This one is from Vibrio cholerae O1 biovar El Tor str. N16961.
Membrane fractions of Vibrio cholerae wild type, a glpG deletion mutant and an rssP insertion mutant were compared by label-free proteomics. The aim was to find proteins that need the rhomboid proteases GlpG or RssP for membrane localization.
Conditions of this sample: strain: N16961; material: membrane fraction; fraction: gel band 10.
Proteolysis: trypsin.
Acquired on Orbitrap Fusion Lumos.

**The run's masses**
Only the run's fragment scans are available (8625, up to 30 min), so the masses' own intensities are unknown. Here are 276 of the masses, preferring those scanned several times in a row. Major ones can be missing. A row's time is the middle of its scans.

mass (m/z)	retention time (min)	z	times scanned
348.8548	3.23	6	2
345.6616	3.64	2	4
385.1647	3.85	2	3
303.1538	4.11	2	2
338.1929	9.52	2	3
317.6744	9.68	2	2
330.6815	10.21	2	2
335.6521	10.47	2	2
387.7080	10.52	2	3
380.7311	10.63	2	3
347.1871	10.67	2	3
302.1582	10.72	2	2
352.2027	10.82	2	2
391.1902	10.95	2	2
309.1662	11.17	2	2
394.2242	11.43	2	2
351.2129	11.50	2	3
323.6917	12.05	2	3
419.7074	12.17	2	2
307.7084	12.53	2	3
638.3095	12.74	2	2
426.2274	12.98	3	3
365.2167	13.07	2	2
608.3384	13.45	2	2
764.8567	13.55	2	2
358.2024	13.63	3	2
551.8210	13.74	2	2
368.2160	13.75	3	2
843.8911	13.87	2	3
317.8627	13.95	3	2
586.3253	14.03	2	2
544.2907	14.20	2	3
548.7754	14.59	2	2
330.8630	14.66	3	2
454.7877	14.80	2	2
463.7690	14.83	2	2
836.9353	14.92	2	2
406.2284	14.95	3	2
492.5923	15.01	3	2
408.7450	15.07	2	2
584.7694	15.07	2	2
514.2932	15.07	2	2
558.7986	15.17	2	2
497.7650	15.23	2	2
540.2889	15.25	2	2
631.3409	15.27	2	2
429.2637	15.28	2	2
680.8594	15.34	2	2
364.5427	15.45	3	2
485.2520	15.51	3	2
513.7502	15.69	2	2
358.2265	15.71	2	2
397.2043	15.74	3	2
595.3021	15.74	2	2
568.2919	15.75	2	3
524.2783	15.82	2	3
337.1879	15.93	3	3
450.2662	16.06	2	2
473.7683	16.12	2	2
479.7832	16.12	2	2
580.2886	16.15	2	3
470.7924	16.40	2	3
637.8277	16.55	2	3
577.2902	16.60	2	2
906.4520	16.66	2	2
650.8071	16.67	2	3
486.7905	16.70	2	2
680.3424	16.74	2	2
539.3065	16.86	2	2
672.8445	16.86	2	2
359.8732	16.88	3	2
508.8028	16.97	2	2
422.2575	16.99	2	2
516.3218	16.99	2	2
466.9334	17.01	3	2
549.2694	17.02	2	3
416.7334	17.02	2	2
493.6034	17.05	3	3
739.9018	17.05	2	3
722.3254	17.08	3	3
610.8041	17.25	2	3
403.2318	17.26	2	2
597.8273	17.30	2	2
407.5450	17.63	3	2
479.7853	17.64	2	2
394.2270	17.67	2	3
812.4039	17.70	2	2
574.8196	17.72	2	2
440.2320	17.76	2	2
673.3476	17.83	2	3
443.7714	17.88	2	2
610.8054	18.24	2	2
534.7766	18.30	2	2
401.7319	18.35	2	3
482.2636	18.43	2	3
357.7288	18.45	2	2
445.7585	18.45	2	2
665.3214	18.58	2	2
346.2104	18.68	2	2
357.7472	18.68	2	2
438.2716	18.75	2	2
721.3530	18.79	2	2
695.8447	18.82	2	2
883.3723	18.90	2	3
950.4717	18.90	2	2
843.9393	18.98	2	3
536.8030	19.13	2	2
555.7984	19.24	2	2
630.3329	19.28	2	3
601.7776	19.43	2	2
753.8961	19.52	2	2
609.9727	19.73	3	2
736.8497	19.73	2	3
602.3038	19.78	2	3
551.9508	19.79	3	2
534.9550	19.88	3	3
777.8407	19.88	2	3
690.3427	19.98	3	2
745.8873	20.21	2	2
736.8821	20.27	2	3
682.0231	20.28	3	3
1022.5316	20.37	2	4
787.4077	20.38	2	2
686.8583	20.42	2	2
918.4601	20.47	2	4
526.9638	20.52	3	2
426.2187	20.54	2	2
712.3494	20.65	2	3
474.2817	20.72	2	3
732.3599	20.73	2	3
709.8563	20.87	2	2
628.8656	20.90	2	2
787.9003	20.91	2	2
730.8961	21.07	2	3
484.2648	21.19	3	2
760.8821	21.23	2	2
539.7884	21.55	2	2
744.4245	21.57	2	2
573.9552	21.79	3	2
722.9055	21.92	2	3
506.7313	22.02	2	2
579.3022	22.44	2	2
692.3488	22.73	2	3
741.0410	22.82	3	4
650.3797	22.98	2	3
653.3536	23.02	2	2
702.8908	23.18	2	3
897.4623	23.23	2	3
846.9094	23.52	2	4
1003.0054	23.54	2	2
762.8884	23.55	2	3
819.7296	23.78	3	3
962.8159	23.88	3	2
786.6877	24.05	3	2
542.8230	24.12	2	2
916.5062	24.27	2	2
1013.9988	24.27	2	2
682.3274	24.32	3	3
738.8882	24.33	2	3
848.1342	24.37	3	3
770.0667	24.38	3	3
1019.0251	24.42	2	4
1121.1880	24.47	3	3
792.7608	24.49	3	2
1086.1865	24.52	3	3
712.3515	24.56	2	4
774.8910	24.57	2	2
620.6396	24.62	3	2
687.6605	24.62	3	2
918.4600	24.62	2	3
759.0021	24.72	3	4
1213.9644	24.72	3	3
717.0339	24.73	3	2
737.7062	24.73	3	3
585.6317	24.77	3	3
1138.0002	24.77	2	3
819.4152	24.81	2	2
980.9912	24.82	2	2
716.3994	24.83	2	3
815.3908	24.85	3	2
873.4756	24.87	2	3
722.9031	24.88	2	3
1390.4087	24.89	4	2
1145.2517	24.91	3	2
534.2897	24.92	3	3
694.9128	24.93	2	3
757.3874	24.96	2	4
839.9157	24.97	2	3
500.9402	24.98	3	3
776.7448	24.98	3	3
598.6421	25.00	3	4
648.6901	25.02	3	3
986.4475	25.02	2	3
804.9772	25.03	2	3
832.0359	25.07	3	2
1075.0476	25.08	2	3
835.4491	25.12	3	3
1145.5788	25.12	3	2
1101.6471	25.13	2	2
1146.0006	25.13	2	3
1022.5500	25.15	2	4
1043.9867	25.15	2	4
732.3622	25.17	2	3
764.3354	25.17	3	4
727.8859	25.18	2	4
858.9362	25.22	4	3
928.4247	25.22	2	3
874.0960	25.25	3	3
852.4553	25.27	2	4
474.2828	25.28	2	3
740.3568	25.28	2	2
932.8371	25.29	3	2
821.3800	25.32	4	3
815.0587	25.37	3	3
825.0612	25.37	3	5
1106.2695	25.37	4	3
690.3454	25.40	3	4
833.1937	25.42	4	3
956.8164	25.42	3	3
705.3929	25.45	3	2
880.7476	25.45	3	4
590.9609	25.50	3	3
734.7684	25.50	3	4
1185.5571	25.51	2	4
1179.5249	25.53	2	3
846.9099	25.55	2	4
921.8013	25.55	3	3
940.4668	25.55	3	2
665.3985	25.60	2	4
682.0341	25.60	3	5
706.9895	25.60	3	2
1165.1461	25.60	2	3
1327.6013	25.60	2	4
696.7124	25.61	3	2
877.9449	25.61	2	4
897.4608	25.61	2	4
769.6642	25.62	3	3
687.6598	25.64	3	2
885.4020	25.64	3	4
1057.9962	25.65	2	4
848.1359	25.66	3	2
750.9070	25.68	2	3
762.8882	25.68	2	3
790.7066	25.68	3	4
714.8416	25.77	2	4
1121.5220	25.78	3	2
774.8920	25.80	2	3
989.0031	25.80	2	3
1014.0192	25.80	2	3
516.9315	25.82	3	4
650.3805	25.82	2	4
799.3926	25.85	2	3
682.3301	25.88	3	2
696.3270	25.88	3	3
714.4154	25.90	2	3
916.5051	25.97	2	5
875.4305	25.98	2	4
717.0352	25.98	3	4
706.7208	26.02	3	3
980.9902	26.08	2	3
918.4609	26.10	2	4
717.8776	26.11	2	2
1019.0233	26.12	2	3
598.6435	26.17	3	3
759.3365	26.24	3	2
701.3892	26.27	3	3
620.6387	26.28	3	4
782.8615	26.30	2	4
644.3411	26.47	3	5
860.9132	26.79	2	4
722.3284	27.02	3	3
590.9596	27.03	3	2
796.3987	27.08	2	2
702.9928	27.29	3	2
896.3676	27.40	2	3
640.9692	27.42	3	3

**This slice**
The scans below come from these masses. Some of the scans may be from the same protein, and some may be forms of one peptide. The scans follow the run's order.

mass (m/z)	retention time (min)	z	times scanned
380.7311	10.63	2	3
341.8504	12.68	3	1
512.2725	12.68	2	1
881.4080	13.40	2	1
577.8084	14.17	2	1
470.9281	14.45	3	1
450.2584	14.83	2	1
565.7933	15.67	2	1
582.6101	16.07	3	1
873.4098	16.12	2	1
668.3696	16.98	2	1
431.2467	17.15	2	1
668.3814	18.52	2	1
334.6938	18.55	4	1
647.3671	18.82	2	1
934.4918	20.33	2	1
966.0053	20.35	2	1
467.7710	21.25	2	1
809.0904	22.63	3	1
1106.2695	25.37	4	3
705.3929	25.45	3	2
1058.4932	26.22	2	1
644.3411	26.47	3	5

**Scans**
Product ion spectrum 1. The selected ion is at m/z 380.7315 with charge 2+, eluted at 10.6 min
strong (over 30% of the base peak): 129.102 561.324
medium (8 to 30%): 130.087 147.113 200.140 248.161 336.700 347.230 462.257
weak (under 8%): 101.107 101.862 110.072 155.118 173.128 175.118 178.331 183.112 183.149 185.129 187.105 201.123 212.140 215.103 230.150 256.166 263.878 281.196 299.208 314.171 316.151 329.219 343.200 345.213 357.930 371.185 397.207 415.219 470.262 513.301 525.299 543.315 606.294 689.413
Likeliest peptide: AKVDVTK
Est. probability: 0.99
Peaks accounted for:
m/z 101.11: imm. K
m/z 129.10: y_1-H2O
m/z 130.09: y_1-NH3
m/z 147.11: y_1
m/z 173.13: int. VT-CO
m/z 183.11: b_2-NH3
m/z 200.14: b_2
m/z 201.12: int. VT
m/z 215.10: int. VD
m/z 230.15: y_2-H2O
m/z 248.16: y_2
m/z 281.20: b_3-H2O
m/z 299.21: b_3
m/z 314.17: int. VDV
m/z 316.15: int. DVT
m/z 329.22: y_3-H2O
m/z 336.70: y_6-NH3^2+
m/z 343.20: int. KVD
m/z 345.21: y_6^2+
m/z 347.23: y_3
m/z 397.21: b_4-NH3
m/z 415.22: int. VDVT
m/z 462.26: y_4
m/z 513.30: b_5
m/z 543.32: y_5-H2O
m/z 561.32: y_5

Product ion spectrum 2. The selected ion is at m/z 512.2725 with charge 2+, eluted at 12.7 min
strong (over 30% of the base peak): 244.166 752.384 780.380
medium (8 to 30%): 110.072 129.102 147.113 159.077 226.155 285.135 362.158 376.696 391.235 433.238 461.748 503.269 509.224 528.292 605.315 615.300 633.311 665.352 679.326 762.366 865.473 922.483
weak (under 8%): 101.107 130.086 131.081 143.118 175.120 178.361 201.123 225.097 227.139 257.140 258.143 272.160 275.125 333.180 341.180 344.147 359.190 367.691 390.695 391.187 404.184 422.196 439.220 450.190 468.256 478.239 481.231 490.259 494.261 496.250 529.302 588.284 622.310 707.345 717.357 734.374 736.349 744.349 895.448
Likeliest peptide: TGISHHFPK
Est. probability: 0.99
Peaks accounted for:
m/z 101.11: imm. K
m/z 110.07: imm. H
m/z 129.10: y_1-H2O
m/z 130.09: y_1-NH3
m/z 131.08: a_2
m/z 147.11: y_1
m/z 159.08: b_2
m/z 201.12: int. IS
m/z 225.10: int. SH
m/z 226.16: y_2-H2O
m/z 227.14: y_2-NH3
m/z 244.17: y_2
m/z 257.14: int. HF-CO
m/z 258.14: int. GIS
m/z 272.16: b_3
m/z 275.13: int. HH
m/z 285.14: int. HF
m/z 333.18: y_5^2+
m/z 341.18: b_4-H2O
m/z 344.15: int. SHH-H2O
m/z 359.19: b_4
m/z 362.16: int. SHH
m/z 367.69: y_6-H2O^2+
m/z 376.70: y_6^2+
m/z 390.70: b_7^2+
m/z 391.24: y_3
m/z 422.20: int. HHF
m/z 433.24: y_7^2+
m/z 439.22: b_8^2+
m/z 461.75: y_8^2+
m/z 468.26: a_5
m/z 478.24: b_5-H2O
m/z 496.25: b_5
m/z 503.27: precursor-H2O^2+
m/z 509.22: int. SHHF
m/z 528.29: y_4
m/z 605.32: a_6
m/z 615.30: b_6-H2O
m/z 633.31: b_6
m/z 665.35: y_5
m/z 734.37: y_6-H2O
m/z 752.38: y_6
m/z 762.37: b_7-H2O
m/z 780.38: b_7
m/z 865.47: y_7
m/z 922.48: y_8

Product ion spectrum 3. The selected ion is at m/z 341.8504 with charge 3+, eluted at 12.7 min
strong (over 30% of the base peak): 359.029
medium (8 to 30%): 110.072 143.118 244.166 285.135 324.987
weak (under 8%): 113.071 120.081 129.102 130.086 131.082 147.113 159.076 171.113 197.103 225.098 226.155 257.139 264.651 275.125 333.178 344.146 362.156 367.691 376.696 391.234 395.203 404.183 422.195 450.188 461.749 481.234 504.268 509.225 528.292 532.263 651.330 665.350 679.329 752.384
The same neutral mass as scan 2, in a different charge state and at about the same time. Shared peaks include scan 2's y_2, y_3, y_4, y_5, y_5^2+, y_6, y_6^2+ and y_8^2+.
Likeliest peptide: TGISHHFPK
Est. probability: 0.99
Peaks accounted for:
m/z 110.07: imm. H
m/z 120.08: imm. F
m/z 129.10: y_1-H2O
m/z 130.09: y_1-NH3
m/z 131.08: a_2
m/z 147.11: y_1
m/z 159.08: b_2
m/z 226.16: y_2-H2O
m/z 244.17: y_2
m/z 264.65: y_4^2+
m/z 333.18: y_5^2+
m/z 344.15: int. SHH-H2O
m/z 362.16: int. SHH
m/z 367.69: y_6-H2O^2+
m/z 376.70: y_6^2+
m/z 391.23: y_3
m/z 395.20: int. GISH
m/z 422.20: int. HHF
m/z 461.75: y_8^2+
m/z 509.23: int. SHHF
m/z 528.29: y_4
m/z 665.35: y_5
m/z 752.38: y_6

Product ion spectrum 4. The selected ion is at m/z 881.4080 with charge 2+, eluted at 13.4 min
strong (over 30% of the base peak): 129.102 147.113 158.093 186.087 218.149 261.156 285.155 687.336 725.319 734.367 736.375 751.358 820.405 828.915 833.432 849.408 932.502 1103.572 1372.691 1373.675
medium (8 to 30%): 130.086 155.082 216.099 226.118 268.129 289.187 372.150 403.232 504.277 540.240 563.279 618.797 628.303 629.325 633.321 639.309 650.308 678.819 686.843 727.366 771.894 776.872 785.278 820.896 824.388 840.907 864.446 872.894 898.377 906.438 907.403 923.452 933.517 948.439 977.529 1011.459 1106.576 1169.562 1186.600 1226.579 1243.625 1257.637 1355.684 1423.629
Likeliest peptide: NEQM(+15.99)HELLTSSGSANK
Est. probability: 0.99
Peaks accounted for:
m/z 129.10: y_1-H2O
m/z 130.09: y_1-NH3
m/z 147.11: y_1
m/z 216.10: a_2
m/z 261.16: y_2
m/z 372.15: b_3
m/z 563.28: y_6
m/z 650.31: y_7
m/z 686.84: y_13-H2O^2+
m/z 751.36: y_8
m/z 785.28: b_6
m/z 824.39: y_15^2+
m/z 849.41: precursor-CH4SO^2+
m/z 864.45: y_9
m/z 872.89: precursor-NH3^2+
m/z 898.38: b_7
m/z 977.53: y_10
m/z 1011.46: b_8
m/z 1106.58: y_11
m/z 1243.63: y_12

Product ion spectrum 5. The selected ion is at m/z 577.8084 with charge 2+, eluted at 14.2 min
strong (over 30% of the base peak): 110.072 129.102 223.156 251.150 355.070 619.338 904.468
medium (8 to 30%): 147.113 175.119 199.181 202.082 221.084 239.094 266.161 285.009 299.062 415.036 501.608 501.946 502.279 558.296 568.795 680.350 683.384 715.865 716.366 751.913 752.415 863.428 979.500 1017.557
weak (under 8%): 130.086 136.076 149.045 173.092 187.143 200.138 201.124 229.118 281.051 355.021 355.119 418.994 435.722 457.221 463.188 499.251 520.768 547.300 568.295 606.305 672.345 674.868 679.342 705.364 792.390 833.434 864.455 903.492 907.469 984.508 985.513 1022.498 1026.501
Likeliest peptide: HIAQVGTLC(+57.02)R
Est. probability: 0.99
Peaks accounted for:
m/z 110.07: imm. H
m/z 175.12: y_1
m/z 223.16: a_2
m/z 251.15: b_2
m/z 568.80: precursor-H2O^2+
m/z 606.31: y_5
m/z 705.36: y_6
m/z 833.43: y_7
m/z 904.47: y_8
m/z 1017.56: y_9

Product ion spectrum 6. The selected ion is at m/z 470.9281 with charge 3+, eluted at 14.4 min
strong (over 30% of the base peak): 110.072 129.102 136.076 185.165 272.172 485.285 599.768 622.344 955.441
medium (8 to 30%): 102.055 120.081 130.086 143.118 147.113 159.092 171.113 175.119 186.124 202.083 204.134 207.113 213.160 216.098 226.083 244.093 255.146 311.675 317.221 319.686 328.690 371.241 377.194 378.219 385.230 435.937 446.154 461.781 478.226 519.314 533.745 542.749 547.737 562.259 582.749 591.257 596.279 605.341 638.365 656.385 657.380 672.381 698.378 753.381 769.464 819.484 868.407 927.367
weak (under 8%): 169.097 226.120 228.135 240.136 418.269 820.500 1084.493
Likeliest peptide: NDKNGIIHTTIGK
Est. probability: 0.99
Peaks accounted for:
m/z 110.07: imm. H
m/z 129.10: y_1-H2O
m/z 130.09: y_1-NH3
m/z 147.11: y_1
m/z 186.12: y_2-H2O
m/z 202.08: a_2
m/z 204.13: y_2
m/z 317.22: y_3
m/z 319.69: y_6-H2O^2+
m/z 328.69: y_6^2+
m/z 385.23: y_7^2+
m/z 418.27: y_4
m/z 519.31: y_5
m/z 638.37: y_6-H2O
m/z 656.39: y_6
m/z 769.46: y_7
Looks chimeric with: VINESDMHNVPR [z=3] - y_1 175.12, b_2 213.16, y_2 272.17, y_3 371.24, y_4 485.29, y_5 622.34, y_6 753.38, y_7 868.41, y_8 955.44, y_9 1084.49

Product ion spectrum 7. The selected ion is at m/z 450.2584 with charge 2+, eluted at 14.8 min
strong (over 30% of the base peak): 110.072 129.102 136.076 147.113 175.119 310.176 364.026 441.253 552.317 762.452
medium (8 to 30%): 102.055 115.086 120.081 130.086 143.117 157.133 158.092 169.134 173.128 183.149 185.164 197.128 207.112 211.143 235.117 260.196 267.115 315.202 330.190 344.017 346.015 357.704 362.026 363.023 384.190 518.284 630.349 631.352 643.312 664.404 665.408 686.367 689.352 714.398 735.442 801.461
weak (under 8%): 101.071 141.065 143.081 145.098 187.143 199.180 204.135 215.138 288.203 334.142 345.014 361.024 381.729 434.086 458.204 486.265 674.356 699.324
Likeliest peptide: HPIYTIR
Est. probability: 0.95
Peaks accounted for:
m/z 110.07: imm. H
m/z 136.08: imm. Y
m/z 158.09: y_1-NH3
m/z 175.12: y_1
m/z 235.12: b_2
m/z 288.20: y_2
m/z 330.19: b_3-H2O
m/z 381.73: y_6^2+
m/z 441.25: precursor-H2O^2+
m/z 552.32: y_4
m/z 762.45: y_6

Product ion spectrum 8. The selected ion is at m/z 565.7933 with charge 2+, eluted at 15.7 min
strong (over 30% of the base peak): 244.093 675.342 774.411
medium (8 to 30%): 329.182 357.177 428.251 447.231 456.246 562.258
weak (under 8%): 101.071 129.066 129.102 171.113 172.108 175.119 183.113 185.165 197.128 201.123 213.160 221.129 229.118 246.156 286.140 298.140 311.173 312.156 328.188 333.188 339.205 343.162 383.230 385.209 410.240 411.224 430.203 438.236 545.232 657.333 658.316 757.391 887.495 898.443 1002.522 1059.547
Likeliest peptide: AGDLVIDNSAR
Est. probability: 0.99
Peaks accounted for:
m/z 101.07: a_2
m/z 129.07: b_2
m/z 175.12: y_1
m/z 185.17: int. LV-CO
m/z 201.12: int. DL-CO
m/z 213.16: int. LV
m/z 229.12: int. DL
m/z 244.09: b_3
m/z 246.16: y_2
m/z 286.14: int. GDL
m/z 328.19: int. DLV
m/z 329.18: a_4
m/z 333.19: y_3
m/z 343.16: int. IDN
m/z 357.18: b_4
m/z 385.21: int. GDLV
m/z 428.25: a_5
m/z 430.20: y_4-NH3
m/z 438.24: b_5-H2O
m/z 447.23: y_4
m/z 456.25: b_5
m/z 545.23: y_5-NH3
m/z 562.26: y_5
m/z 657.33: y_6-H2O
m/z 658.32: y_6-NH3
m/z 675.34: y_6
m/z 757.39: y_7-NH3
m/z 774.41: y_7
m/z 887.50: y_8
m/z 1002.52: y_9
m/z 1059.55: y_10

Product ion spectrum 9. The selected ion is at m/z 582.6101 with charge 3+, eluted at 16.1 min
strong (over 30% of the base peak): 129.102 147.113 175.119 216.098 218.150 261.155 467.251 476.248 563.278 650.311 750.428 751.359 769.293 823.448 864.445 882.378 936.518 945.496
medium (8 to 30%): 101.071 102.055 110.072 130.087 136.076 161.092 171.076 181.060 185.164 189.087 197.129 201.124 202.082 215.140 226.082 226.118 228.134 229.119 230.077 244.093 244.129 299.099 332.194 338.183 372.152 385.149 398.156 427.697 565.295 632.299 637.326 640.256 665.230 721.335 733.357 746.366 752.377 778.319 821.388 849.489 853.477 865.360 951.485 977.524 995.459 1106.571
Compared with scan 4, the neutral mass is about 15.99 Da lighter. The peaks in common include that scan's y_1, y_2, y_6, y_7, y_8, y_9, y_10 and y_11. Shifted by that mass: scan 4's b_6 to 769.29, b_7 to 882.38, b_8 to 995.46.
Likeliest peptide: NEQMHELLTSSGSANK
Est. probability: 0.99
Peaks accounted for:
m/z 101.07: imm. Q
m/z 102.06: imm. E
m/z 110.07: imm. H
m/z 129.10: y_1-H2O
m/z 130.09: y_1-NH3
m/z 147.11: y_1
m/z 161.09: int. TS-CO
m/z 171.08: int. TS-H2O
m/z 189.09: int. TS
m/z 197.13: int. LT-H2O
m/z 215.14: int. LT
m/z 216.10: a_2
m/z 226.08: b_2-H2O
m/z 244.09: b_2
m/z 244.13: y_2-NH3
m/z 261.16: y_2
m/z 332.19: y_3
m/z 372.15: b_3
m/z 385.15: b_6^2+
m/z 476.25: y_5
m/z 563.28: y_6
m/z 632.30: y_7-H2O
m/z 640.26: b_5
m/z 650.31: y_7
m/z 733.36: y_8-H2O
m/z 751.36: y_8
m/z 769.29: b_6
m/z 864.45: y_9
m/z 865.36: b_7-NH3
m/z 882.38: b_7
m/z 977.52: y_10
m/z 995.46: b_8
m/z 1106.57: y_11

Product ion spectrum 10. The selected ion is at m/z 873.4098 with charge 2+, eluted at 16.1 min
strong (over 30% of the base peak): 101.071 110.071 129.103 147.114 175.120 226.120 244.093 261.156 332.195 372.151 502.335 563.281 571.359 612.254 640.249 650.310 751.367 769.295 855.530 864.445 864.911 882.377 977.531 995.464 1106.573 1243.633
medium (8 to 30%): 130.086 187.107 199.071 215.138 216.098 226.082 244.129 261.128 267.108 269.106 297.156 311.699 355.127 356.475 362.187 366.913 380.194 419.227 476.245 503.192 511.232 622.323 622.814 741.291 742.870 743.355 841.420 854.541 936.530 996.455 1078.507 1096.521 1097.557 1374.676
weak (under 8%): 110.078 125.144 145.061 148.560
Same neutral mass as scan 9, at another charge and at about the same time. Shared peaks include that scan's y_3, y_5, y_6, y_7, y_8, y_9, y_10 and y_11.
Likeliest peptide: NEQMHELLTSSGSANK
Est. probability: 0.99
Peaks accounted for:
m/z 101.07: imm. Q
m/z 110.07: imm. H
m/z 129.10: y_1-H2O
m/z 130.09: y_1-NH3
m/z 145.06: int. SG
m/z 147.11: y_1
m/z 215.14: int. LT
m/z 216.10: a_2
m/z 226.08: b_2-H2O
m/z 244.09: b_2
m/z 244.13: y_2-NH3
m/z 261.16: y_2
m/z 267.11: int. HE
m/z 269.11: int. MH
m/z 332.20: y_3
m/z 355.13: b_3-NH3
m/z 372.15: b_3
m/z 380.19: int. HEL
m/z 419.23: y_4
m/z 476.25: y_5
m/z 503.19: b_4
m/z 511.23: int. MHEL
m/z 563.28: y_6
m/z 612.25: a_5
m/z 622.32: y_12^2+
m/z 640.25: b_5
m/z 650.31: y_7
m/z 742.87: y_14-H2O^2+
m/z 743.36: y_14-NH3^2+
m/z 751.37: y_8
m/z 769.30: b_6
m/z 864.45: y_9
m/z 864.91: precursor-NH3^2+
m/z 882.38: b_7
m/z 977.53: y_10
m/z 995.46: b_8
m/z 1078.51: b_9-H2O
m/z 1096.52: b_9
m/z 1106.57: y_11
m/z 1243.63: y_12
m/z 1374.68: y_13

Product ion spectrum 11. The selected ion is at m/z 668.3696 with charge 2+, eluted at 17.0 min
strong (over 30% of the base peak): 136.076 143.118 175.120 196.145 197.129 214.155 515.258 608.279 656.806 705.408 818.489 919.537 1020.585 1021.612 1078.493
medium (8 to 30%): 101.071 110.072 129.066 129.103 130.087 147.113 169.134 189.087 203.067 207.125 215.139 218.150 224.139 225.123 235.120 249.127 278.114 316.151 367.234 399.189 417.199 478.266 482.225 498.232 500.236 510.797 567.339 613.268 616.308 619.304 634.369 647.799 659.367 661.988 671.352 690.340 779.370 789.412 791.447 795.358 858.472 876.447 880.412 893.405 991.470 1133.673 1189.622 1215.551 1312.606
Likeliest peptide: SDLTTIARPYAK
Est. probability: 0.99
Peaks accounted for:
m/z 129.10: y_1-H2O
m/z 130.09: y_1-NH3
m/z 136.08: imm. Y
m/z 147.11: y_1
m/z 203.07: b_2
m/z 218.15: y_2
m/z 316.15: b_3
m/z 399.19: b_4-H2O
m/z 417.20: b_4
m/z 478.27: y_4
m/z 500.24: b_5-H2O
m/z 510.80: y_9^2+
m/z 567.34: y_10^2+
m/z 634.37: y_5
m/z 659.37: precursor-H2O^2+
m/z 705.41: y_6
m/z 818.49: y_7
m/z 858.47: b_8
m/z 919.54: y_8
m/z 1020.59: y_9
m/z 1133.67: y_10
m/z 1189.62: b_11
Looks chimeric with: QIGIYNPHGQNYTPQDR [z=3] - y_1 175.12, y_4 515.26, y_5 616.31, y_6 779.37, y_9 1078.49, y_10 1215.55, y_11 1312.61

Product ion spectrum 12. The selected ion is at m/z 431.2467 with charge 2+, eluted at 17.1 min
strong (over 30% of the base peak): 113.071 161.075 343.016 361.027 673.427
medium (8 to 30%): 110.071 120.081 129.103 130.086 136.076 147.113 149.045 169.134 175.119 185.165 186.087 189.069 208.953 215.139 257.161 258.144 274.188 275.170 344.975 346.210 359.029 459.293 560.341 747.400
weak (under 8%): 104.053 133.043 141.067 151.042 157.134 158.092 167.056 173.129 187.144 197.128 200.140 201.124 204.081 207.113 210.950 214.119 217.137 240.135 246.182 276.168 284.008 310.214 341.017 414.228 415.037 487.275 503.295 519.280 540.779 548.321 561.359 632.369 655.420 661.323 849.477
Likeliest peptide: GMLTLAQK
Est. probability: 0.99
Peaks accounted for:
m/z 104.05: imm. M
m/z 129.10: y_1-H2O
m/z 130.09: y_1-NH3
m/z 147.11: y_1
m/z 161.08: a_2
m/z 189.07: b_2
m/z 257.16: y_2-H2O
m/z 258.14: y_2-NH3
m/z 275.17: y_2
m/z 346.21: y_3
m/z 459.29: y_4
m/z 560.34: y_5
m/z 655.42: y_6-H2O
m/z 673.43: y_6

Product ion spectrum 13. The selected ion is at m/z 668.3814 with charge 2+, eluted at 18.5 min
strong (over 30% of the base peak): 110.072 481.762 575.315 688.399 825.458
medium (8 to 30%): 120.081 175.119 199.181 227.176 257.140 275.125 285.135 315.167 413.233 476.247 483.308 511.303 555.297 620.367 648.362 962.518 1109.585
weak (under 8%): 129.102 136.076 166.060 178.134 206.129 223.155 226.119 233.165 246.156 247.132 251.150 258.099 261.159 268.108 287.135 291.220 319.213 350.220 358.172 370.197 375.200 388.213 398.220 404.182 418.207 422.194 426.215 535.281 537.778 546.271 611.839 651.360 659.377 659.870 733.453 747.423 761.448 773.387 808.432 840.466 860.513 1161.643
Likeliest peptide: LLFHHIVTAER
Est. probability: 0.99
Peaks accounted for:
m/z 110.07: imm. H
m/z 120.08: imm. F
m/z 175.12: y_1
m/z 199.18: a_2
m/z 223.16: int. HI-CO
m/z 227.18: b_2
m/z 233.17: int. LF-CO
m/z 247.13: int. HH-CO
m/z 251.15: int. HI
m/z 257.14: int. FH-CO
m/z 261.16: int. LF
m/z 275.13: int. HH
m/z 285.14: int. FH
m/z 287.14: y_2-NH3
m/z 350.22: int. HIV
m/z 358.17: y_3-NH3
m/z 375.20: y_3
m/z 398.22: int. LFH
m/z 413.23: y_7^2+
m/z 422.19: int. FHH
m/z 476.25: y_4
m/z 481.76: y_8^2+
m/z 483.31: a_4
m/z 511.30: b_4
m/z 535.28: int. LFHH
m/z 555.30: y_9^2+
m/z 575.32: y_5
m/z 611.84: y_10^2+
m/z 620.37: a_5
m/z 648.36: b_5
m/z 659.38: precursor-H2O^2+
m/z 659.87: precursor-NH3^2+
m/z 688.40: y_6
m/z 733.45: a_6
m/z 761.45: b_6
m/z 808.43: y_7-NH3
m/z 825.46: y_7
m/z 860.51: b_7
m/z 962.52: y_8
m/z 1109.59: y_9
m/z 1161.64: b_10

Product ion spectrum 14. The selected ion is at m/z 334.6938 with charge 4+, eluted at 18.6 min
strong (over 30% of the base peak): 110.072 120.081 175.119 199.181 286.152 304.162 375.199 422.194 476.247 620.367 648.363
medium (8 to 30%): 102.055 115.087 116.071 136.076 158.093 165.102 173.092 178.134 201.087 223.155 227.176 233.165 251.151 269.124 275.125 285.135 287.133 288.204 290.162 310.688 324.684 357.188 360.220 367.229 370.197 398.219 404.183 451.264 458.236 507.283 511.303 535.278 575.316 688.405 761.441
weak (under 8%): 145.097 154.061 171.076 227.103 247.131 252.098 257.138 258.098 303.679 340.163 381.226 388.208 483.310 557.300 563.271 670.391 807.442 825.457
The same neutral mass as scan 13, at another charge and at about the same time. The peaks in common include that scan's b_5, b_6, y_1, y_3, y_4, y_5, y_6 and y_7.
Likeliest peptide: LLFHHIVTAER
Est. probability: 0.99
Peaks accounted for:
m/z 102.06: imm. E
m/z 110.07: imm. H
m/z 120.08: imm. F
m/z 145.10: int. TA-CO
m/z 158.09: y_1-NH3
m/z 173.09: int. TA
m/z 175.12: y_1
m/z 199.18: a_2
m/z 201.09: int. AE
m/z 223.16: int. HI-CO
m/z 227.18: b_2
m/z 247.13: int. HH-CO
m/z 251.15: int. HI
m/z 257.14: int. FH-CO
m/z 275.13: int. HH
m/z 285.14: int. FH
m/z 286.15: y_2-H2O
m/z 287.13: y_2-NH3
m/z 304.16: y_2
m/z 324.68: b_5^2+
m/z 357.19: y_3-H2O
m/z 375.20: y_3
m/z 381.23: b_6^2+
m/z 388.21: int. HHI
m/z 398.22: int. LFH
m/z 422.19: int. FHH
m/z 451.26: int. HIVT
m/z 458.24: y_4-H2O
m/z 476.25: y_4
m/z 483.31: a_4
m/z 511.30: b_4
m/z 535.28: int. LFHH
m/z 557.30: y_5-H2O
m/z 575.32: y_5
m/z 620.37: a_5
m/z 648.36: b_5
m/z 670.39: y_6-H2O
m/z 688.41: y_6
m/z 761.44: b_6
m/z 807.44: y_7-H2O
m/z 825.46: y_7

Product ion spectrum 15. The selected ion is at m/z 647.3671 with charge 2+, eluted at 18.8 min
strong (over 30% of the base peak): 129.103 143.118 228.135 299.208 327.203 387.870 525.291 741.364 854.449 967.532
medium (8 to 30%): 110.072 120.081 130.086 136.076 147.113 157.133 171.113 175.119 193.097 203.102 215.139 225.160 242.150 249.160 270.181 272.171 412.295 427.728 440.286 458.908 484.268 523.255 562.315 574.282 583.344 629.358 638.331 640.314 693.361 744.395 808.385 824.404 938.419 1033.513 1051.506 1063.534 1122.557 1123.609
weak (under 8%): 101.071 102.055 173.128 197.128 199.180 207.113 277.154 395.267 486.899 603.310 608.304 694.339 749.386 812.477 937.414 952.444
Likeliest peptide: GLGVLITDHNVR
Est. probability: 0.99
Peaks accounted for:
m/z 110.07: imm. H
m/z 143.12: a_2
m/z 171.11: b_2
m/z 175.12: y_1
m/z 197.13: int. IT-H2O
m/z 215.14: int. IT
m/z 228.14: b_3
m/z 270.18: int. LGV
m/z 299.21: a_4
m/z 327.20: b_4
m/z 412.30: a_5
m/z 427.73: y_7^2+
m/z 440.29: b_5
m/z 484.27: y_8^2+
m/z 525.29: y_4
m/z 562.32: y_10^2+
m/z 640.31: y_5
m/z 741.36: y_6
m/z 854.45: y_7
m/z 967.53: y_8

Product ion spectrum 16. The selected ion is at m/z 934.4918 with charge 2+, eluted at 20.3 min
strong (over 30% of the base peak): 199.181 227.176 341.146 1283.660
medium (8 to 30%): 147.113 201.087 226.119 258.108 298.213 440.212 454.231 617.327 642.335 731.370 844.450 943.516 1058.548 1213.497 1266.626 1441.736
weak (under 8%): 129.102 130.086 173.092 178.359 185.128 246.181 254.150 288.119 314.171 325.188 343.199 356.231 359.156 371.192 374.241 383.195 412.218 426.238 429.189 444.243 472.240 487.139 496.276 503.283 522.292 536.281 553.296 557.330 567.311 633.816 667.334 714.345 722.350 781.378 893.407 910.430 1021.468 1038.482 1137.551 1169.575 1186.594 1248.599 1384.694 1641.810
Likeliest peptide: LIAEGTPQDVLNNEQVK
Est. probability: 0.99
Peaks accounted for:
m/z 129.10: y_1-H2O
m/z 130.09: y_1-NH3
m/z 147.11: y_1
m/z 173.09: int. AE-CO
m/z 185.13: int. IA
m/z 199.18: a_2
m/z 201.09: int. AE
m/z 226.12: int. PQ
m/z 227.18: b_2
m/z 246.18: y_2
m/z 258.11: int. EQ
m/z 288.12: int. EGT
m/z 298.21: b_3
m/z 314.17: int. IAE
m/z 341.15: int. PQD
m/z 356.23: y_3-H2O
m/z 359.16: int. AEGT
m/z 371.19: int. IAEG
m/z 374.24: y_3
m/z 440.21: int. PQDV
m/z 503.28: y_4
m/z 553.30: int. PQDVL
m/z 567.31: b_6-H2O
m/z 617.33: y_5
m/z 633.82: y_11-NH3^2+
m/z 642.34: y_11^2+
m/z 714.35: y_6-NH3
m/z 731.37: y_6
m/z 844.45: y_7
m/z 943.52: y_8
m/z 1058.55: y_9
m/z 1169.58: y_10-NH3
m/z 1266.63: y_11-NH3
m/z 1283.66: y_11
m/z 1384.69: y_12
m/z 1441.74: y_13
m/z 1641.81: y_15

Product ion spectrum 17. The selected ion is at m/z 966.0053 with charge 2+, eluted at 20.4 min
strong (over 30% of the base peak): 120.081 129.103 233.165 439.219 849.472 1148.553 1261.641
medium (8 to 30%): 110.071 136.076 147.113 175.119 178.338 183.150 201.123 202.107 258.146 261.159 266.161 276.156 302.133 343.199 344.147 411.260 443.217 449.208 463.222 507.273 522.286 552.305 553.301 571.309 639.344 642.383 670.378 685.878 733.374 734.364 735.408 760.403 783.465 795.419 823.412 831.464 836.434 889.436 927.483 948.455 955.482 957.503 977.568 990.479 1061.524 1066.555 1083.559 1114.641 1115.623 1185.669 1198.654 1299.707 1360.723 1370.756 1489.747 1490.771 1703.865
Likeliest peptide: KVDVEVISATELSEQQR
Est. probability: 0.99
Peaks accounted for:
m/z 175.12: y_1
m/z 302.13: int. ATE
m/z 343.20: b_3
m/z 344.15: int. DVE
m/z 443.22: int. VDVE
m/z 553.30: b_5-H2O
m/z 571.31: b_5
m/z 642.38: a_6
m/z 670.38: b_6
m/z 760.40: y_6
m/z 783.47: b_7
m/z 889.44: y_7
m/z 957.50: precursor-NH3^2+
m/z 990.48: y_8
m/z 1061.52: y_9
m/z 1148.55: y_10
m/z 1261.64: y_11
m/z 1360.72: y_12
m/z 1489.75: y_13
m/z 1703.87: y_15

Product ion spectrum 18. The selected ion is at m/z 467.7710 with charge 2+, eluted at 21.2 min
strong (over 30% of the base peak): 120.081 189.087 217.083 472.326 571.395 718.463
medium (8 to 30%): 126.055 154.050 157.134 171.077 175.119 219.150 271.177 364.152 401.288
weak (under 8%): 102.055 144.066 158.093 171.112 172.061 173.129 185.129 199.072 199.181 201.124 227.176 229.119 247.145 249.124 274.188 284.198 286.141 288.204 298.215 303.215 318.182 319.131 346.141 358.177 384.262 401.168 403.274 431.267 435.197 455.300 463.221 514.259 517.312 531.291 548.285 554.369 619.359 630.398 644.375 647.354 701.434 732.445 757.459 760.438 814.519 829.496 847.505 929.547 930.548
Likeliest peptide: SEFVAILR
Est. probability: 0.99
Peaks accounted for:
m/z 102.06: imm. E
m/z 120.08: imm. F
m/z 158.09: y_1-NH3
m/z 171.11: int. VA
m/z 175.12: y_1
m/z 189.09: a_2
m/z 199.07: b_2-H2O
m/z 199.18: int. IL-CO
m/z 217.08: b_2
m/z 219.15: int. FV-CO
m/z 227.18: int. IL
m/z 247.15: int. FV
m/z 271.18: y_2-NH3
m/z 284.20: int. VAI
m/z 288.20: y_2
m/z 298.22: int. AIL
m/z 318.18: int. FVA
m/z 346.14: b_3-H2O
m/z 364.15: b_3
m/z 384.26: y_3-NH3
m/z 401.29: y_3
m/z 431.27: int. FVAI
m/z 455.30: y_4-NH3
m/z 463.22: b_4
m/z 472.33: y_4
m/z 554.37: y_5-NH3
m/z 571.40: y_5
m/z 701.43: y_6-NH3
m/z 718.46: y_6
m/z 829.50: y_7-H2O
m/z 847.51: y_7
Looks chimeric with: ALGDIDIAIVDKR [z=3] - b_2 185.13, y_2 303.22, y_4 517.31, y_5 630.40, y_7 814.52, y_8 929.55

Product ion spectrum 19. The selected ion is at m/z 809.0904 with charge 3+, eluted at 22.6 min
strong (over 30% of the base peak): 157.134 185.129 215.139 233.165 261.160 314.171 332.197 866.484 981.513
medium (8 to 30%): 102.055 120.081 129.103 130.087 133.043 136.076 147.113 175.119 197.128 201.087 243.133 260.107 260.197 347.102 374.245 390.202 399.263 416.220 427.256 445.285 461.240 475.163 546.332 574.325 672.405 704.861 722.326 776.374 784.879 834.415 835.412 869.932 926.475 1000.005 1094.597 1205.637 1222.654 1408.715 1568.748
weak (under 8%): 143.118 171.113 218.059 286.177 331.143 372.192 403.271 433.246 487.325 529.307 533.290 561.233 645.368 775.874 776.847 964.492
Likeliest peptide: LAEIFIAVC(+57.02)GEQLDGHGQNLIK
Est. probability: 0.99
Peaks accounted for:
m/z 102.06: imm. E
m/z 120.08: imm. F
m/z 129.10: y_1-H2O
m/z 130.09: y_1-NH3
m/z 133.04: imm. C(cam)
m/z 143.12: int. AV-CO
m/z 147.11: y_1
m/z 157.13: a_2
m/z 171.11: int. AV
m/z 185.13: b_2
m/z 201.09: int. AE
m/z 215.14: int. EI-CO
m/z 218.06: int. C(+57.02)G
m/z 233.17: int. IF-CO
m/z 243.13: int. EI
m/z 260.11: int. VC(+57.02)
m/z 260.20: y_2
m/z 261.16: int. IF
m/z 286.18: a_3
m/z 314.17: b_3
m/z 331.14: int. AVC(+57.02)
m/z 332.20: int. FIA
m/z 347.10: int. C(+57.02)GE
m/z 372.19: int. EIF-H2O
m/z 374.25: int. IFI
m/z 390.20: int. EIF
m/z 399.26: a_4
m/z 427.26: b_4
m/z 445.29: int. IFIA
m/z 461.24: int. AEIF
m/z 475.16: int. C(+57.02)GEQ
m/z 487.33: y_4
m/z 546.33: a_5
m/z 574.33: b_5
m/z 672.41: y_6
m/z 704.86: y_13^2+
m/z 775.87: y_14-H2O^2+
m/z 776.37: y_14-H2O^2+ 13C
m/z 784.88: y_14^2+
m/z 834.42: y_15^2+
m/z 866.48: y_8
m/z 869.93: y_16^2+
m/z 926.48: y_17^2+
m/z 964.49: y_9-NH3
m/z 981.51: y_9
m/z 1000.01: y_18^2+
m/z 1094.60: y_10
m/z 1205.64: y_11-NH3
m/z 1222.65: y_11
m/z 1408.72: y_13
m/z 1568.75: y_14

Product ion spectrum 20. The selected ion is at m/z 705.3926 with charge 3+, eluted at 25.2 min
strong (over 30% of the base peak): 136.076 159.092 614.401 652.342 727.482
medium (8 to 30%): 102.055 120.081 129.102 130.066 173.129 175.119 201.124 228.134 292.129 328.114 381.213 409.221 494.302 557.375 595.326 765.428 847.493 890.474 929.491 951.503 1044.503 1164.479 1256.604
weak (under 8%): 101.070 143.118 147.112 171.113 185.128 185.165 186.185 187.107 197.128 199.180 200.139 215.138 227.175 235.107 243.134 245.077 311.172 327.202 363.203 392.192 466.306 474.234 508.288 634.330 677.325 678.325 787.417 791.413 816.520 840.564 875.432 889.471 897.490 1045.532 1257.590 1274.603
Likeliest peptide: KVQLNC(+57.02)SVDETLLGGVIIR
Est. probability: 0.90
Peaks accounted for:
m/z 101.07: imm. Q
m/z 102.06: imm. E
m/z 175.12: y_1
m/z 228.13: int. LGG
m/z 327.20: int. LGGV
m/z 557.38: y_5
m/z 614.40: y_6
m/z 727.48: y_7
m/z 840.56: y_8
m/z 929.49: b_8
m/z 1044.50: b_9
m/z 1256.60: b_11-H2O
m/z 1257.59: b_11-NH3
m/z 1274.60: b_11
Looks chimeric with: AGYVSIDNNDDWLGSVYAR [z=3] - b_3 292.13, y_3 409.22, y_4 508.29, y_6 652.34, y_7 765.43, y_8 951.50, b_11 1164.48

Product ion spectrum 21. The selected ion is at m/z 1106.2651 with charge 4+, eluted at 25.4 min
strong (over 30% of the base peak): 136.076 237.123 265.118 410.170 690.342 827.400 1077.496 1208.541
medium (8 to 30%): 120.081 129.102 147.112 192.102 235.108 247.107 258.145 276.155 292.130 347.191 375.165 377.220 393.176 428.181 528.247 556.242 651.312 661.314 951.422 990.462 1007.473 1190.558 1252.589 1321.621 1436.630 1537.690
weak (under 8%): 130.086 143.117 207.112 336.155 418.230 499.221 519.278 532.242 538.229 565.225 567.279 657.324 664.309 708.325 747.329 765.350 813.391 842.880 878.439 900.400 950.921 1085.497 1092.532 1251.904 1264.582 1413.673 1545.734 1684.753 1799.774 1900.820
Likeliest peptide: YTYAGIGGTYGEVTYGKNDGALGVITDFTDIMSYHGNTAAEK at M+1
Est. probability: 0.90
Peaks accounted for:
m/z 120.08: imm. F
m/z 129.10: y_1-H2O
m/z 130.09: y_1-NH3
m/z 136.08: imm. Y
m/z 147.11: y_1
m/z 207.11: int. YA-CO
m/z 235.11: int. YA
m/z 237.12: a_2
m/z 247.11: b_2-H2O
m/z 258.15: y_2-H2O
m/z 265.12: b_2
m/z 276.16: y_2
m/z 292.13: int. YAG
m/z 336.16: int. TYA
m/z 347.19: y_3
m/z 393.18: int. TYAG
m/z 410.17: b_3-H2O
m/z 418.23: y_4
m/z 428.18: b_3
m/z 499.22: b_4
m/z 519.28: y_5
m/z 528.25: a_5
m/z 538.23: b_5-H2O
m/z 556.24: b_5
m/z 651.31: b_6-H2O
m/z 661.31: y_12^2+
m/z 690.34: y_7
m/z 708.33: b_7-H2O
m/z 765.35: b_8-H2O
m/z 827.40: y_8
m/z 842.88: y_15^2+
m/z 900.40: y_16^2+
m/z 950.92: y_17^2+
m/z 951.42: y_17^2+ 13C
m/z 990.46: y_9
m/z 1007.47: y_18^2+
m/z 1077.50: y_10
m/z 1085.50: y_20^2+
m/z 1208.54: y_11
m/z 1252.59: b_25-NH3^2+
m/z 1321.62: y_12
m/z 1436.63: y_13
m/z 1537.69: y_14
m/z 1684.75: y_15
m/z 1799.77: y_16
m/z 1900.82: y_17

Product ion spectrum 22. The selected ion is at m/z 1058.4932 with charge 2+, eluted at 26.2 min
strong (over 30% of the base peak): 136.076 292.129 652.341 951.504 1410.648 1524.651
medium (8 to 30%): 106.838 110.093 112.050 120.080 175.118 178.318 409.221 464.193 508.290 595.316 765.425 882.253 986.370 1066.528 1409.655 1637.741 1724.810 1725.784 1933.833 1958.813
Likeliest peptide: none found
A peptide near this m/z would explain some peaks: AGYVSIDNNDDWLGSVYAR [z=2] - y_1 175.12, b_3 292.13, y_3 409.22, y_4 508.29, y_5 595.32, y_6 652.34, y_7 765.43, y_8 951.50, y_9 1066.53

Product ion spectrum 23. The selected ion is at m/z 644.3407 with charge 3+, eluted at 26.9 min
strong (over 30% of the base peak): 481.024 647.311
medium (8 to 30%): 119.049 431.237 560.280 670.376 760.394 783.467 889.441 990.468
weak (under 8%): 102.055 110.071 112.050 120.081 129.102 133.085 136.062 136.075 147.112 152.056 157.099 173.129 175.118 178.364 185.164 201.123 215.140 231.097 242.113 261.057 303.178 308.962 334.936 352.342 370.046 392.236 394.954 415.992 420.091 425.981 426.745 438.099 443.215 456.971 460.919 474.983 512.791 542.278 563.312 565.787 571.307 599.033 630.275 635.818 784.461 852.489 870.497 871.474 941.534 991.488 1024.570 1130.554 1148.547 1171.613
The same neutral mass as scan 17, at another charge, but 7 min later. The peaks in common include that scan's b_5, b_6, b_7, y_1, y_6, y_7, y_8 and y_10.
Likeliest peptide: KVDVEVISATELSEQQR
Est. probability: 0.99
Peaks accounted for:
m/z 102.06: imm. E
m/z 173.13: int. IS-CO
m/z 175.12: y_1
m/z 201.12: int. IS
m/z 231.10: int. TE
m/z 303.18: y_2
m/z 392.24: b_7^2+
m/z 426.75: b_8-H2O^2+
m/z 431.24: y_3
m/z 443.22: int. VDVE
m/z 512.79: b_10-H2O^2+
m/z 542.28: y_4-H2O
m/z 560.28: y_4
m/z 571.31: b_5
m/z 630.28: y_5-NH3
m/z 647.31: y_5
m/z 670.38: b_6
m/z 760.39: y_6
m/z 783.47: b_7
m/z 852.49: b_8-H2O
m/z 870.50: b_8
m/z 889.44: y_7
m/z 941.53: b_9
m/z 990.47: y_8
m/z 1024.57: b_10-H2O
m/z 1130.55: y_10-H2O
m/z 1148.55: y_10
m/z 1171.61: b_11

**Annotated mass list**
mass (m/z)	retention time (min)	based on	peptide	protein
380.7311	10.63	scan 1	AKVDVTK	rplA
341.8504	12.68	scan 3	TGISHHFPK	Transcriptional regulator, TetR family (Q9KL32)
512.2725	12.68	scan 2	TGISHHFPK	Transcriptional regulator, TetR family (Q9KL32)
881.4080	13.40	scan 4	NEQM(+15.99)HELLTSSGSANK	atpH
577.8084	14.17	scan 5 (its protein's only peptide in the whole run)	HIAQVGTLC(+57.02)R	diguanylate cyclase (Q9KPY8) (rests on one peptide)
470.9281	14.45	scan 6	NDKNGIIHTTIGK	rplA
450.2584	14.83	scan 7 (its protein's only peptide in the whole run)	HPIYTIR	Uncharacterized protein (Q9KMN8) (rests on one peptide)
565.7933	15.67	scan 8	AGDLVIDNSAR	atpH
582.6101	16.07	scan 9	NEQMHELLTSSGSANK	atpH
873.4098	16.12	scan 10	NEQMHELLTSSGSANK	atpH
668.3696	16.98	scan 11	SDLTTIARPYAK	atpH
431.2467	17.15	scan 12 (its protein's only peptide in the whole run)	GMLTLAQK	N-acetyltransferase domain-containing protein (Q9KM15) (rests on one peptide)
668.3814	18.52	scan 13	LLFHHIVTAER	Transcriptional regulator, TetR family (Q9KL32)
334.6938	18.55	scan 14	LLFHHIVTAER	Transcriptional regulator, TetR family (Q9KL32)
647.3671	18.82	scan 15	GLGVLITDHNVR	Lipopolysaccharide export system ATP-binding protein LptB (H9L4Q7)
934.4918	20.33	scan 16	LIAEGTPQDVLNNEQVK	Lipopolysaccharide export system ATP-binding protein LptB (H9L4Q7)
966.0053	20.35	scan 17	KVDVEVISATELSEQQR	atpH
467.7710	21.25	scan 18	SEFVAILR	Transcriptional regulator, TetR family (Q9KL32)
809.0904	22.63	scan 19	LAEIFIAVC(+57.02)GEQLDGHGQNLIK	atpH
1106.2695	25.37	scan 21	YTYAGIGGTYGEVTYGKNDGALGVITDFTDIMSYHGNTAAEK at M+1	-
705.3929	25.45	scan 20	KVQLNC(+57.02)SVDETLLGGVIIR	atpH
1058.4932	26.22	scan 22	unlabelled	-
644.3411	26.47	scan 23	KVDVEVISATELSEQQR	atpH

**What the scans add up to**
- Scans 1 and 6: 2 peptides of Large ribosomal subunit protein uL1 (rplA, Q9KV33). These scans cover residues 13-19 and 165-177 of its 233 residues.
- Scans 2, 3, 13, 14 and 18: 3 peptides of Transcriptional regulator, TetR family (VC_A0917, Q9KL32). These scans cover residues 54-62 and 102-120 of its 161 residues.
- Scans 4, 8, 9, 10, 11, 17, 19, 20 and 23: 6 peptides of ATP synthase subunit delta (atpH, Q9KNH2). These scans cover residues 2-13, 41-78, 106-122 and 136-165 of its 177 residues.
- Scans 15 and 16: 2 peptides of Lipopolysaccharide export system ATP-binding protein LptB (VC_2528, H9L4Q7). These scans cover residues 187-198 and 215-231 of its 241 residues.